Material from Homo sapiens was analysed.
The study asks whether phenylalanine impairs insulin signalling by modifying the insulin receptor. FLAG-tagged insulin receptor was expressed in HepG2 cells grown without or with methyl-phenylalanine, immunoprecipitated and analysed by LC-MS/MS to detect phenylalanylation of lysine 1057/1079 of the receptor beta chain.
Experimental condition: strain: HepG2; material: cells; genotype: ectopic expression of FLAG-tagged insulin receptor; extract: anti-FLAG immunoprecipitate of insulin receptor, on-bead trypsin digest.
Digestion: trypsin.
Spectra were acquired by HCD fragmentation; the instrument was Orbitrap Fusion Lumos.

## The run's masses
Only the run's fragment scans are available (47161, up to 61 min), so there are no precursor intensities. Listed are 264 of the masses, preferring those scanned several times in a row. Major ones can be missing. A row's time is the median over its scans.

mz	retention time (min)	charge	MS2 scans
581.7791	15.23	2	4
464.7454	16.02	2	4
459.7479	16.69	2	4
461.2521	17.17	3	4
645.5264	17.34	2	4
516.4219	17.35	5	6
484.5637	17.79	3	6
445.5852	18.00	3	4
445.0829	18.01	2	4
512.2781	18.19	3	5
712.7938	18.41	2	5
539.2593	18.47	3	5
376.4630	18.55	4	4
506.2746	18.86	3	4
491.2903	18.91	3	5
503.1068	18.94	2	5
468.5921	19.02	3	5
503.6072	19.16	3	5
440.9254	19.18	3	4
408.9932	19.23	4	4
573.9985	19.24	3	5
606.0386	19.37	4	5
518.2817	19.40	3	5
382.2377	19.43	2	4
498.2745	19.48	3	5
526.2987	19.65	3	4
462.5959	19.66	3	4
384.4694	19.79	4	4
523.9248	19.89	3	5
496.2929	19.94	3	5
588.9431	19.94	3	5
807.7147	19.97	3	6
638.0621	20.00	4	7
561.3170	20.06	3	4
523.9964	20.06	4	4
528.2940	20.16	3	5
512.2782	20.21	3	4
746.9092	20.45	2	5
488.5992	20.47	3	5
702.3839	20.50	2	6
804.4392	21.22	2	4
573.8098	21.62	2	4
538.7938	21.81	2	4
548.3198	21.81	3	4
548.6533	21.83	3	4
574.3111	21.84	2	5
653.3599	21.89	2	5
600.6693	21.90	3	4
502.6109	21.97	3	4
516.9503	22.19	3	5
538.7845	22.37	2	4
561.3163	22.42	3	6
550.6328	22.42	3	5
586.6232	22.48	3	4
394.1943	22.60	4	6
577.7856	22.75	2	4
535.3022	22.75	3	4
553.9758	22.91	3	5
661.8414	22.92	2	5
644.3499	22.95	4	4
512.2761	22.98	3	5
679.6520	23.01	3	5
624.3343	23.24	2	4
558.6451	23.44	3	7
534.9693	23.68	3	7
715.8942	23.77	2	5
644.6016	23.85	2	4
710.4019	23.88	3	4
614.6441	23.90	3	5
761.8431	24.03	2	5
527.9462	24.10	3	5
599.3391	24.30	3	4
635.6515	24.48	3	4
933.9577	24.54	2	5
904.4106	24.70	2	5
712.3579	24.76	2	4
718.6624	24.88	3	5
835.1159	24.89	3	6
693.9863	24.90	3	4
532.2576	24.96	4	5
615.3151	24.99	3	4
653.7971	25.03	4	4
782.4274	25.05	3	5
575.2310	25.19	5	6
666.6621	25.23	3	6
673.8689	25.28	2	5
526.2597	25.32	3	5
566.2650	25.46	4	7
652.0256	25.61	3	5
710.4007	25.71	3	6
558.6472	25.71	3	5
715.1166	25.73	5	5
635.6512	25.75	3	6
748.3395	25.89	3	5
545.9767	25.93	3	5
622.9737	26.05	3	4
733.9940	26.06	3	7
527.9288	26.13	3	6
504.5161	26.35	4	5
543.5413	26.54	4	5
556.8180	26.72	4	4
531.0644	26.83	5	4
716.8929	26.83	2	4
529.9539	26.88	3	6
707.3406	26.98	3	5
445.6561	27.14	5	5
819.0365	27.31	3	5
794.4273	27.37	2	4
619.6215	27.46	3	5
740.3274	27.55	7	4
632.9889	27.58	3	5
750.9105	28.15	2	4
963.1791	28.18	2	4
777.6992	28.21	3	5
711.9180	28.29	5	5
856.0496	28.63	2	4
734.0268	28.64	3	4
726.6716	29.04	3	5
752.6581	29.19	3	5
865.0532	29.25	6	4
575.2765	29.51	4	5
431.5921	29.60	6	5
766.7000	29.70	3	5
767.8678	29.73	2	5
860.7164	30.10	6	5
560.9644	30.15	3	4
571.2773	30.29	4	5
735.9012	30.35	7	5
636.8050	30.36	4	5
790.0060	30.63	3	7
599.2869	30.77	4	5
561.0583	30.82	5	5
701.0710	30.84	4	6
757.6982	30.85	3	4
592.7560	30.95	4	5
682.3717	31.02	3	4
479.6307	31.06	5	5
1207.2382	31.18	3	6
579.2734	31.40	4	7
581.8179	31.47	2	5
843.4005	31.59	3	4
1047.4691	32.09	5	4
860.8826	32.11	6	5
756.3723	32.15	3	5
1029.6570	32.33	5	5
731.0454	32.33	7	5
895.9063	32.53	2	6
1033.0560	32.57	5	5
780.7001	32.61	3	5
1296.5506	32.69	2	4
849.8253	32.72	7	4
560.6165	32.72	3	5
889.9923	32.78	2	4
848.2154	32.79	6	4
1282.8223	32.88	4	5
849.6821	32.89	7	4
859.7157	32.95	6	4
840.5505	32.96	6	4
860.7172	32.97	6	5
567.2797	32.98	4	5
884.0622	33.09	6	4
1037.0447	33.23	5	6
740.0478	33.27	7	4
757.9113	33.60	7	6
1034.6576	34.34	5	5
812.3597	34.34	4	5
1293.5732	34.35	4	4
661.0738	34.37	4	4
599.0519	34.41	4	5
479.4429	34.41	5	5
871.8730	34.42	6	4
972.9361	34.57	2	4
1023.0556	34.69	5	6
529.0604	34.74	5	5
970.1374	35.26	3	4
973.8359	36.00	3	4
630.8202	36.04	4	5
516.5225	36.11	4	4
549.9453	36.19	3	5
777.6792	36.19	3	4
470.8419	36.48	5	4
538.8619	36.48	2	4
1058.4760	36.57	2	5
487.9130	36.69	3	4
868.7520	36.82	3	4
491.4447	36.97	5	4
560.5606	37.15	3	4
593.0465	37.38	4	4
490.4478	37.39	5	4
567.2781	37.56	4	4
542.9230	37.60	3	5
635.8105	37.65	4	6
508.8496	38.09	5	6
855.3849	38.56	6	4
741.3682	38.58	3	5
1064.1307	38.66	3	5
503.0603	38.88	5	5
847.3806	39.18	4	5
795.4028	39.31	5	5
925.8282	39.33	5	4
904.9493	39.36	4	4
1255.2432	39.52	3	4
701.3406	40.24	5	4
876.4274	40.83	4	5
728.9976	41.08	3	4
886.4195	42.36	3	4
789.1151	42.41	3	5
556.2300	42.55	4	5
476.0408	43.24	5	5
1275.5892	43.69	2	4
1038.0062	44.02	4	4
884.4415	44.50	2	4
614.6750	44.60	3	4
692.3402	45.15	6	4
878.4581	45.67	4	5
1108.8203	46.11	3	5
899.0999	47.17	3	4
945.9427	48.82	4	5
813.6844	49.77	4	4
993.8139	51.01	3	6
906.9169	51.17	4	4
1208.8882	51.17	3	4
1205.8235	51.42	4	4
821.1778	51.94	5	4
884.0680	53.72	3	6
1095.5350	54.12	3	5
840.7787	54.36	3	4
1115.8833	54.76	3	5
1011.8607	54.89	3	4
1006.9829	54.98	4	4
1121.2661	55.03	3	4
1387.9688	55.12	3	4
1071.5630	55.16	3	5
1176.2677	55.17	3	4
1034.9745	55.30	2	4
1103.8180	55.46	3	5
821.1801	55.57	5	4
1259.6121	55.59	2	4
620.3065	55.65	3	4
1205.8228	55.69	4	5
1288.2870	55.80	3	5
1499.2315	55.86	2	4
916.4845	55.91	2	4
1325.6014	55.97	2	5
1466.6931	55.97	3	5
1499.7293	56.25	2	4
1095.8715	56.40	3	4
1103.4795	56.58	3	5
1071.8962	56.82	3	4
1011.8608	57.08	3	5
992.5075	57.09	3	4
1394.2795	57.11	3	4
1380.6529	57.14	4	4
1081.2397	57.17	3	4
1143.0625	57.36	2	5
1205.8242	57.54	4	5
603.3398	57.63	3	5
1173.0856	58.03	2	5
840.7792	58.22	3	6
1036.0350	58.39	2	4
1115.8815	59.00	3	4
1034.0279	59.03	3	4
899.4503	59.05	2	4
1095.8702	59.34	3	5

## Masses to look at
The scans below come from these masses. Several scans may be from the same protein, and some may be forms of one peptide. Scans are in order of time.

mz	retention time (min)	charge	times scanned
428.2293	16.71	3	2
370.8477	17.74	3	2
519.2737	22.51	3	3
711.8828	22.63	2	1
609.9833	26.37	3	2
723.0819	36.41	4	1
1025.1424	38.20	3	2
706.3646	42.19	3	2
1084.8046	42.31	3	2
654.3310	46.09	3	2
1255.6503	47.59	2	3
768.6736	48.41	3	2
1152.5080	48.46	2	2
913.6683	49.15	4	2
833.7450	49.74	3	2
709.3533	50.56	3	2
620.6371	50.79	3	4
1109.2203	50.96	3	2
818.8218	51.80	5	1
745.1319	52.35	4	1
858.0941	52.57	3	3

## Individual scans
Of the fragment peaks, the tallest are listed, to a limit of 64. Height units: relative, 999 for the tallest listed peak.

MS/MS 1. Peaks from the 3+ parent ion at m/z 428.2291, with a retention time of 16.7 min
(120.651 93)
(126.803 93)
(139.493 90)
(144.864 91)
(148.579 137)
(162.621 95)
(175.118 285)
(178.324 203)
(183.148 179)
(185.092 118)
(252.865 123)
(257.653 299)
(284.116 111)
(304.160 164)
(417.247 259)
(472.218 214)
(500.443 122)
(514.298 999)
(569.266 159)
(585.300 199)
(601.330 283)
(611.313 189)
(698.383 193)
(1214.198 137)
Fragment ions:
- y1 +R, 175.118
- y2 +E, 304.160
- y3 +I, 417.247
- y4 +P, 514.298
- y4²⁺, 257.653
- y5 +S, 601.330
- y6 +P, 698.383
- b4, 472.218
- b5 +L, 585.300
- internal PS, 185.092
Match: NNKDLPSPIER
How sure: very high

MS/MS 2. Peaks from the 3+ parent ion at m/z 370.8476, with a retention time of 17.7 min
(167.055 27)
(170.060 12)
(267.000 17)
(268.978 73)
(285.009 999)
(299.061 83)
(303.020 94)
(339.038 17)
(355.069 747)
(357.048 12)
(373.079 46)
Fragment ions: no assignments
Match: KKGDDC[Carbamidomethyl]LM[Oxidation]K
How sure: low

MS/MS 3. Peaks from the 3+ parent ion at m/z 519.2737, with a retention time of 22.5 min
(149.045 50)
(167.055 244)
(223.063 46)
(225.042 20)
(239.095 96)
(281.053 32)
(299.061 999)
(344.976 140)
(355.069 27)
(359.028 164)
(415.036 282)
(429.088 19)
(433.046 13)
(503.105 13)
Fragment ions: no assignments
Match: TSGIEQLEKNPSPR
How sure: low

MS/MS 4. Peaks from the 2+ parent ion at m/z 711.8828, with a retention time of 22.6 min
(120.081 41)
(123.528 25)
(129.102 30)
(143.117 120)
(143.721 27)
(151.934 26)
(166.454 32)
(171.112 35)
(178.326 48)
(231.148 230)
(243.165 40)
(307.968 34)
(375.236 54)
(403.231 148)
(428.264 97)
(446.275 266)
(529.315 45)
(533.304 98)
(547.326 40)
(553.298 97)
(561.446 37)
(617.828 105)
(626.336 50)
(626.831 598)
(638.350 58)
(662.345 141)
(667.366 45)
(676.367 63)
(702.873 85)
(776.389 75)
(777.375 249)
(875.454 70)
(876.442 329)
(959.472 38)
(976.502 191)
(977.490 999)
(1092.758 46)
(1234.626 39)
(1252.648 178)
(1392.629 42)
Fragment ions:
- y3 +SLR, 375.236
- y4 +A, 446.275
- y5 +T, 547.326
- y6 +E, 676.367
- b8, 876.442
- b9 +T, 977.490
- y4-H2O, 428.264
- y5-H2O, 529.315
- b9-H2O, 959.472
- precursor-H2O²⁺, 702.873
Match: KLSMSSIETASLR
How sure: high

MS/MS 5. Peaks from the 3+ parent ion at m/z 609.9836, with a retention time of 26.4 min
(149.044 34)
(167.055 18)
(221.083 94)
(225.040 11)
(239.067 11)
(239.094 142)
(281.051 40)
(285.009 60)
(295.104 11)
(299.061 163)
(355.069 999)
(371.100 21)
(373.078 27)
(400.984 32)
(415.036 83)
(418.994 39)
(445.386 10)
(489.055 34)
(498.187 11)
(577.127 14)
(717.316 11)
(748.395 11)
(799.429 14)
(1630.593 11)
Fragment ions:
- y15²⁺, 799.429
- b14²⁺, 748.395
Match: TESTLKTTQFSGTLGEK
How sure: low

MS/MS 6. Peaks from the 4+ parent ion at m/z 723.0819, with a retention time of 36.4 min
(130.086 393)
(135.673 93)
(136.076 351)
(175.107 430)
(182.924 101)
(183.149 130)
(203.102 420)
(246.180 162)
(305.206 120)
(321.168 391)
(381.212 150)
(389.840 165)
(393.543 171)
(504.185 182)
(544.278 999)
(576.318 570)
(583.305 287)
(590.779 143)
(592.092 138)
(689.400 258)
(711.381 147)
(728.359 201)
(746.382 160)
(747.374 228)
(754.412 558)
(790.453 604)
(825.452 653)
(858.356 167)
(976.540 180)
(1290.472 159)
Fragment ions: no assignments
Match: no confident match

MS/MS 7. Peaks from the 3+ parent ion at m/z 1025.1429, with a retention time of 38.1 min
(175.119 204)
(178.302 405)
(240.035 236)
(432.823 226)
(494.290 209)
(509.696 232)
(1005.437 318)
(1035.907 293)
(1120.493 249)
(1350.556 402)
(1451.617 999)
Fragment ions:
- y1 +R, 175.119
- y8, 1005.437
- y9 +D, 1120.493
- y11 +TE, 1350.556
- y12 +T, 1451.617
Match: DTSKNQFFLQLNSVTTEDTATYYC[Carbamidomethyl]AR
How sure: low

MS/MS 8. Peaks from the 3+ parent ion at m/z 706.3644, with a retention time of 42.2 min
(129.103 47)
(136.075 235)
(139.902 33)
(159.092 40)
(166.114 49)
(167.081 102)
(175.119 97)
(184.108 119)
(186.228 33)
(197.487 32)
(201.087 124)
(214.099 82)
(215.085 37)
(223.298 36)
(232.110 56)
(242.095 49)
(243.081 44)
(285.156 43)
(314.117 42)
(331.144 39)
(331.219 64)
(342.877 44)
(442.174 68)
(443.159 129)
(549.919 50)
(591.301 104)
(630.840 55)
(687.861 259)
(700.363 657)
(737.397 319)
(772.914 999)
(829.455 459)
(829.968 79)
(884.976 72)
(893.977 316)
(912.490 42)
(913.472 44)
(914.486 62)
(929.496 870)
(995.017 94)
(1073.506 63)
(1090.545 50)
Fragment ions:
- y1 +R, 175.119
- y2 +R, 331.219
- y2²⁺, 166.114
- y4 +ME, 591.301
- y11²⁺, 630.840
- y12²⁺ +N, 687.861
- y13²⁺ +V, 737.397
- y14²⁺ +A, 772.914
- y15²⁺ +I, 829.455
- y16²⁺ +E, 893.977
- y17²⁺ +A, 929.496
- y18²⁺ +M, 995.017
- b3 +QMA, 331.144
- y16-H2O²⁺, 884.976
- b2-H2O, 242.095
- b2-NH3, 243.081
- b3-NH3, 314.117
- b4-H2O, 442.174
- b4-NH3, 443.159
- a2, 232.110
- precursor-H2O³⁺, 700.363
- internal AE, 201.087
- internal AVN, 285.156
Match: QMAEIAVNAVLTVADMERR
How sure: very high

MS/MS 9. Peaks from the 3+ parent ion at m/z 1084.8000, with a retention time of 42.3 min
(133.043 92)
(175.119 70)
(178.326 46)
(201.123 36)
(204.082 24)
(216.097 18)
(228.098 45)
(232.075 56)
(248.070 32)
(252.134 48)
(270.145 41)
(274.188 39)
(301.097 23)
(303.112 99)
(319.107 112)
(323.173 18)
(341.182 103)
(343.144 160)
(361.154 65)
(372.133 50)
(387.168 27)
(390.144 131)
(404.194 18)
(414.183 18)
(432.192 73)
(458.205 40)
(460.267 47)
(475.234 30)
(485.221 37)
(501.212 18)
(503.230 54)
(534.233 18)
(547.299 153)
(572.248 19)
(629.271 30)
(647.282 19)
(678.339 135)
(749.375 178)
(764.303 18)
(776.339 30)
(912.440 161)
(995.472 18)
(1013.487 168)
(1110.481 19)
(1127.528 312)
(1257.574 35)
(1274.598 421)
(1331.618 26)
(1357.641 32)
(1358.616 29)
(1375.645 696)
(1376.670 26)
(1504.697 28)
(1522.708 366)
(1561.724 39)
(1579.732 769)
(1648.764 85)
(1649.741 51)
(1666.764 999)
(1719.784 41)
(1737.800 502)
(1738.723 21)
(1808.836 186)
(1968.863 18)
Fragment ions:
- y1 +R, 175.119
- y3 +ND, 404.194
- y4 +A, 475.234
- y13²⁺, 776.339
- y3-NH3, 387.168
- y4-NH3, 458.205
- y5-NH3, 572.248
Match: HFYTFTN[Deamidated]EHHRETYVEQEQGENANDR
How sure: very low
Other candidates: HFYTFTNEHHRETYVEQEQGEN[Deamidated]ANDR, very low

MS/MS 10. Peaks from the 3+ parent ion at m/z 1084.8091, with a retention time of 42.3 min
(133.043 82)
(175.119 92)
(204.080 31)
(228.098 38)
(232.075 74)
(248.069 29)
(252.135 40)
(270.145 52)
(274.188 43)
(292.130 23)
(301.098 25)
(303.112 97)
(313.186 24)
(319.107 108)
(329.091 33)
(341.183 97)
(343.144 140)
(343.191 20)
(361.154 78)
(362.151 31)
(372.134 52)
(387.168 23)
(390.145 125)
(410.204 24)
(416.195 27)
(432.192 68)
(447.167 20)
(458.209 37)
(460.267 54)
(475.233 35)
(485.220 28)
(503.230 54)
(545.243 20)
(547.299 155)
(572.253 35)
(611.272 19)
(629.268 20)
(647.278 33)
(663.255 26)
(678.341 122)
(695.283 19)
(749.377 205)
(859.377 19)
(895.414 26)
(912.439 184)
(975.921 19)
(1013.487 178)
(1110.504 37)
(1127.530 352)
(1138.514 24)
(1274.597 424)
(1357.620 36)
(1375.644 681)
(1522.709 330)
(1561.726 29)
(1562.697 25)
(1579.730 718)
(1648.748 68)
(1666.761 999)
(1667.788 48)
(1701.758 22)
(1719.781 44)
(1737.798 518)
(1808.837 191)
Fragment ions:
- y1 +R, 175.119
- y4 +AND, 475.233
- b17²⁺, 1110.504
- y3-NH3, 387.168
- y5-NH3, 572.253
Match: HFYTFTNEHHRETYVEQEQGENANDR with an M+1 precursor
How sure: low

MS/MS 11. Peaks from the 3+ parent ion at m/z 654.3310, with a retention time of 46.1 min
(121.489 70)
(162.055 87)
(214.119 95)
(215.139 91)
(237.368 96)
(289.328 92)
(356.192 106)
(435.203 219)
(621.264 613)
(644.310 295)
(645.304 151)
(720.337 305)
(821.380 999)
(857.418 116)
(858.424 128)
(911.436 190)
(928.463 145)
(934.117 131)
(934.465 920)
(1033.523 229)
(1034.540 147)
Fragment ions:
- y3 +MER, 435.203
- y5 +AD, 621.264
- y6 +V, 720.337
- y7 +T, 821.380
- y8 +L, 934.465
- y9 +V, 1033.523
- b6, 644.310
- b8 +VN, 857.418
- b9 +A, 928.463
- b9-NH3, 911.436
- internal VN, 214.119
- internal LT, 215.139
- internal AVNA, 356.192
- b8 13C, 858.424
Match: QMAEIAVNAVLTVADMER
How sure: high

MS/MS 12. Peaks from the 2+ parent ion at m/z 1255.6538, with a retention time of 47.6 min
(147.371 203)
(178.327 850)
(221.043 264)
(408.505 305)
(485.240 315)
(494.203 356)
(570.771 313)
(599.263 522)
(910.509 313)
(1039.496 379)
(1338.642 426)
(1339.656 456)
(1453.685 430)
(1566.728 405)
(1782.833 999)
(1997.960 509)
Fragment ions:
- y4, 599.263
- y8, 1039.496
- y10 +WL, 1338.642
- y11 +D, 1453.685
- y14 +SEI, 1782.833
- y10 13C, 1339.656
Match: VISTLTISEIDWLNLNVYTC[Carbamidomethyl]R
How sure: high

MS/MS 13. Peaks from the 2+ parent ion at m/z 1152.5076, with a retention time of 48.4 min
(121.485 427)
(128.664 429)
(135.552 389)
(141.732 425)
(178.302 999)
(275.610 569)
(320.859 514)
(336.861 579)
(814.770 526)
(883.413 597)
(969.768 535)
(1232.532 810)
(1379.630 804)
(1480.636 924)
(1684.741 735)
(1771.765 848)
Fragment ions:
- y6, 883.413
- y9 +SDF, 1232.532
- y10 +F, 1379.630
- y11 +T, 1480.636
- y13 +GF, 1684.741
- y14 +S, 1771.765
Match: LSC[Carbamidomethyl]ATSGFTFSDFYMEWVR
How sure: high

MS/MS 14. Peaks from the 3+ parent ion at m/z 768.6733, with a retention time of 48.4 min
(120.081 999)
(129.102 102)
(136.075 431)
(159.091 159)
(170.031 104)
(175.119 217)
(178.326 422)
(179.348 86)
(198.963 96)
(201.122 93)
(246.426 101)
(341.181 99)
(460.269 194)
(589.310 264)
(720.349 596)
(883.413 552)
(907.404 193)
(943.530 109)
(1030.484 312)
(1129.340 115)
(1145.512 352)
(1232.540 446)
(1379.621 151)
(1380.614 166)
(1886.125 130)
Same neutral mass as scan 13, at another charge and at about the same time. Recurring here: scan 13's y6, y9 and y10.
Fragment ions:
- y1 +R, 175.119
- y3 +WV, 460.269
- y4 +E, 589.310
- y5 +M, 720.349
- y6 +Y, 883.413
- y7 +F, 1030.484
- y8 +D, 1145.512
- y9 +S, 1232.540
- y10 +F, 1379.621
- b2 +LS, 201.122
- b9-H2O, 907.404
- immonium F, 120.081
- immonium Y, 136.075
- immonium W, 159.091
- y10 13C, 1380.614
Match: LSC[Carbamidomethyl]ATSGFTFSDFYMEWVR
How sure: very high

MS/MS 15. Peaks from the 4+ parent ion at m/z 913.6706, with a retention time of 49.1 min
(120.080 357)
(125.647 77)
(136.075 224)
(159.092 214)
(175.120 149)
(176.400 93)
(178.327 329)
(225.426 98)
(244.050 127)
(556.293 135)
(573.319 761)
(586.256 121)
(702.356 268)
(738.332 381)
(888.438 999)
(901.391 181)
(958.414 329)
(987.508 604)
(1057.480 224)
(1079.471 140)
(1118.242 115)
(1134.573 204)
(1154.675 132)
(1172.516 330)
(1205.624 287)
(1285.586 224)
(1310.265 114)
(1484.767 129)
Fragment ions:
- y1 +R, 175.120
- y5, 573.319
- y6 +E, 702.356
- y7 +W, 888.438
- y8 +V, 987.508
- y9 +F, 1134.573
- y10 +A, 1205.624
- b7, 738.332
- b8 +Y, 901.391
- b9 +G, 958.414
- b10 +V, 1057.480
- b11 +D, 1172.516
- b12 +I, 1285.586
- y5-NH3, 556.293
- immonium F, 120.080
- immonium Y, 136.075
- immonium W, 159.092
Match: HAQGGTWYGVDINNEDIADNFEAFVWEPAMVR
How sure: high

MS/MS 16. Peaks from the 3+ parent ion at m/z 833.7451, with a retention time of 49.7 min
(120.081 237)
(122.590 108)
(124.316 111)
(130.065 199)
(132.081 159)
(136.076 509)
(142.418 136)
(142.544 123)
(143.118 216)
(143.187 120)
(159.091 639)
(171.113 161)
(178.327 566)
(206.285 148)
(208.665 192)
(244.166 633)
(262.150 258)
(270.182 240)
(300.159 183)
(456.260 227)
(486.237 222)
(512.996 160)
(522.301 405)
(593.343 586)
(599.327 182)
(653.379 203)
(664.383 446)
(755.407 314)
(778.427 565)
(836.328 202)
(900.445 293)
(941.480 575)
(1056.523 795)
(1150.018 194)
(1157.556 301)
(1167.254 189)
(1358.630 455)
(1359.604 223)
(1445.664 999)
Fragment ions:
- y2 +SR, 262.150
- y4 +FI, 522.301
- y5 +A, 593.343
- y6 +A, 664.383
- y7 +N, 778.427
- y8 +Y, 941.480
- y9 +D, 1056.523
- y10 +T, 1157.556
- y13 +GGS, 1358.630
- y14 +S, 1445.664
- b2 +GL, 171.113
- b3 +E, 300.159
- b4 +W, 486.237
- b5 +L, 599.327
- b7 +GV, 755.407
- a2, 143.118
- internal LGV, 270.182
- internal WLGV, 456.260
- immonium F, 120.081
- immonium Y, 136.076
- immonium W, 159.091
Match: GLEWLGVIWSGGSTDYNAAFISR
How sure: very high

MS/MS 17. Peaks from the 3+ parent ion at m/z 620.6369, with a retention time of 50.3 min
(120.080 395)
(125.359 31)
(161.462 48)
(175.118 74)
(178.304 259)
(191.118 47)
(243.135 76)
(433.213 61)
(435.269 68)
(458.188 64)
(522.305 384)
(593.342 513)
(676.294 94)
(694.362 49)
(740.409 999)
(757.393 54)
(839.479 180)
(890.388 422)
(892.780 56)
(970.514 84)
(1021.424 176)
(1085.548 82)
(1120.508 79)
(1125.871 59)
Fragment ions:
- y1 +R, 175.118
- y3 +FI, 435.269
- y4 +S, 522.305
- y5 +A, 593.342
- y6 +F, 740.409
- y7 +V, 839.479
- y8 +M, 970.514
- y9 +D, 1085.548
- b4, 433.213
- b6 +QD, 676.294
- b8 +VD, 890.388
- b9 +M, 1021.424
- b10 +V, 1120.508
- internal QDVD, 458.188
- immonium F, 120.080
Match: FGVEQDVDMVFASFIR
How sure: very high

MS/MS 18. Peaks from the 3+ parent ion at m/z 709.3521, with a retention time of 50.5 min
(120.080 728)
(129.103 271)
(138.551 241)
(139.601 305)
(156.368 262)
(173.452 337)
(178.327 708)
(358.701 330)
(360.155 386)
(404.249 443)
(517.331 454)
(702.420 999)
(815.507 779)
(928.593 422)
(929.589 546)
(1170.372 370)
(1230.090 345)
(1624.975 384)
Fragment ions:
- y4, 404.249
- y5 +I, 517.331
- y7 +AN, 702.420
- y8 +L, 815.507
- y9 +L, 928.593
- y1-H2O, 129.103
- immonium F, 120.080
Match: ETNSMVEEFMLLANISVAK
How sure: high

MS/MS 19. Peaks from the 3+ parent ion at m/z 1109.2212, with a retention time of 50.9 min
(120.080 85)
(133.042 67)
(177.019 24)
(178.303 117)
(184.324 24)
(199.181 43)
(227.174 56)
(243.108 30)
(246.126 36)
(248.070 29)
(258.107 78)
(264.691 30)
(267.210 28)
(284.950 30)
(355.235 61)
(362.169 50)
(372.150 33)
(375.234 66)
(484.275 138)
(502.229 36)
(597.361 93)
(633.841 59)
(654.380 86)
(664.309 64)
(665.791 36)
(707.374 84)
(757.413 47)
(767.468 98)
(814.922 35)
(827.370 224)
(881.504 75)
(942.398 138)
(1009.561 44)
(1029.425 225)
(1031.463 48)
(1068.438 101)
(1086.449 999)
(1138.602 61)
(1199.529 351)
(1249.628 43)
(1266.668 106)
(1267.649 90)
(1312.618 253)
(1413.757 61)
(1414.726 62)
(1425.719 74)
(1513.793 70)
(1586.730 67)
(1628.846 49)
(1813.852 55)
Fragment ions:
- y3 +SIR, 375.234
- y5 +C[Carbamidomethyl]E, 664.309
- y6 +Y, 827.370
- y7 +D, 942.398
- y8 +S, 1029.425
- y9 +G, 1086.449
- y10 +L, 1199.529
- y11 +L, 1312.618
- y12 +I, 1425.719
- y15 +DLC[Carbamidomethyl], 1813.852
- b2 +IL, 227.174
- b3 +Q, 355.235
- b4 +E, 484.275
- b5 +L, 597.361
- b6 +G, 654.380
- b7 +L, 767.468
- b8 +N, 881.504
- b9 +Q, 1009.561
- b10 +E, 1138.602
- b11 +Q, 1266.668
- b12 +F, 1413.757
- y9-H2O, 1068.438
- b11-NH3, 1249.628
- a2, 199.181
- internal NQ, 243.108
- internal QE, 258.107
- internal FVD, 362.169
- internal NQE, 372.150
- internal DLC[Carbamidomethyl]I, 502.229
- immonium F, 120.080
- immonium C(cam), 133.042
Match: ILQELGLNQEQFVDLC[Carbamidomethyl]ILLGSDYC[Carbamidomethyl]ESIR
How sure: very high

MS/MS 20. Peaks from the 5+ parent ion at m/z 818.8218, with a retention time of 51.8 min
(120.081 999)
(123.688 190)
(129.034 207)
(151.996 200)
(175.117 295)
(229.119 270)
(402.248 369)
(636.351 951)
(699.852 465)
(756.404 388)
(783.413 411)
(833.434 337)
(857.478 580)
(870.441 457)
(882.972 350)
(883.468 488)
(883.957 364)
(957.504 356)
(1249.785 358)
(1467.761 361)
Fragment ions:
- y1 +R, 175.117
- y3 +LN, 402.248
- y5 +SF, 636.351
- y6 +F, 783.413
- y7 +S, 870.441
- b12²⁺, 699.852
- b13²⁺ +I, 756.404
- b15²⁺ +PG, 833.434
- b16²⁺ +V, 882.972
- internal ID, 229.119
- immonium F, 120.081
- b16²⁺ 13C, 883.468
Match: VAEWREEGKAEIIPGVLFIDEVHMLDIESFSFLNR with an M+1 precursor
How sure: high

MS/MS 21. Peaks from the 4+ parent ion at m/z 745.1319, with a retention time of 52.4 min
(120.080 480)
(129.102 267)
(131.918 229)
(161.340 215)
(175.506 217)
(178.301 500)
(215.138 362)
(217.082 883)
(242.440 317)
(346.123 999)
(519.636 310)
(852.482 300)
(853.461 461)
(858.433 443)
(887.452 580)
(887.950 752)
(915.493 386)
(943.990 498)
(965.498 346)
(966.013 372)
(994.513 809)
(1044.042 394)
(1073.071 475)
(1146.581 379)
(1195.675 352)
Fragment ions: no assignments
Match: not identified

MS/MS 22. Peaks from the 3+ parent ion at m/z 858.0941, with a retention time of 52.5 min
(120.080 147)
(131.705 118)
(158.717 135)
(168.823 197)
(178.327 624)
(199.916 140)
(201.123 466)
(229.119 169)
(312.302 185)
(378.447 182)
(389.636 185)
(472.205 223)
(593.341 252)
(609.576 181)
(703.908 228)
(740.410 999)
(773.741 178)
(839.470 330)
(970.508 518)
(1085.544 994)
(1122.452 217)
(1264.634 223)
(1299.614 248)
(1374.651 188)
Compared with scan 17, this peptide measures about 712.37 Da heavier. Shared peaks include scan 17's y5, y6, y7, y8 and y9.
Fragment ions:
- y5, 593.341
- y6 +F, 740.410
- y7 +V, 839.470
- y8 +M, 970.508
- y9 +D, 1085.544
- y11 +DV, 1299.614
- b2 +DI, 229.119
- b4 +QD, 472.205
- a2, 201.123
- immonium F, 120.080
Match: DIQDLKFGVEQDVDMVFASFIR
How sure: high

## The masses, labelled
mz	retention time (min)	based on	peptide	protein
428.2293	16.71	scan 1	NNKDLPSPIER	-
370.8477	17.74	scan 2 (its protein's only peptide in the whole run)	KKGDDC[Carbamidomethyl]LM[Oxidation]K (uncertain)	PSKH1, if the peptide is right (rests on one peptide)
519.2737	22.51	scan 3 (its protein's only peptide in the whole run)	TSGIEQLEKNPSPR (uncertain)	SULT1B1, if the peptide is right (rests on one peptide)
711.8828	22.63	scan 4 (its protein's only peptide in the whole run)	KLSMSSIETASLR	DENND2B (rests on one peptide)
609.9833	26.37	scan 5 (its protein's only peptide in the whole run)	TESTLKTTQFSGTLGEK (uncertain)	FABP5P3, if the peptide is right (rests on one peptide)
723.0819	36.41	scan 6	not assigned	-
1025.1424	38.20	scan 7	DTSKNQFFLQLNSVTTEDTATYYC[Carbamidomethyl]AR (uncertain)	-
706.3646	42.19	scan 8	QMAEIAVNAVLTVADMERR	CCT5
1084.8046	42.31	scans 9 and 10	HFYTFTNEHHRETYVEQEQGENANDR with an M+1 precursor (only a guess)	DIS3, if the peptide is right
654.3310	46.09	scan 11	QMAEIAVNAVLTVADMER	CCT5
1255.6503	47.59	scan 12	VISTLTISEIDWLNLNVYTC[Carbamidomethyl]R	-
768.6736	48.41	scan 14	LSC[Carbamidomethyl]ATSGFTFSDFYMEWVR	-
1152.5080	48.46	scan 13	LSC[Carbamidomethyl]ATSGFTFSDFYMEWVR	-
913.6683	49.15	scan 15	HAQGGTWYGVDINNEDIADNFEAFVWEPAMVR	CCT7
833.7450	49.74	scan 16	GLEWLGVIWSGGSTDYNAAFISR	-
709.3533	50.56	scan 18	ETNSMVEEFMLLANISVAK	DIS3
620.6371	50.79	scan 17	FGVEQDVDMVFASFIR	PKM
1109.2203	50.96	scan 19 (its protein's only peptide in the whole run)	ILQELGLNQEQFVDLC[Carbamidomethyl]ILLGSDYC[Carbamidomethyl]ESIR	FEN1 (rests on one peptide)
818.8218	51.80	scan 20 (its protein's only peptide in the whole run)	VAEWREEGKAEIIPGVLFIDEVHMLDIESFSFLNR with an M+1 precursor	RUVBL2 (rests on one peptide)
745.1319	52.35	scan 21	not assigned	-
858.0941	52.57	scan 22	DIQDLKFGVEQDVDMVFASFIR	PKM

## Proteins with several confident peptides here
- Scans 8 and 11: 2 peptides of T-complex protein 1 subunit epsilon (CCT5, P48643). These scans cover residues 184-202 of its 541 residues.
- Scans 17 and 22: 2 peptides of Pyruvate kinase PKM (PKM, P14618). These scans cover residues 225-246 of its 531 residues.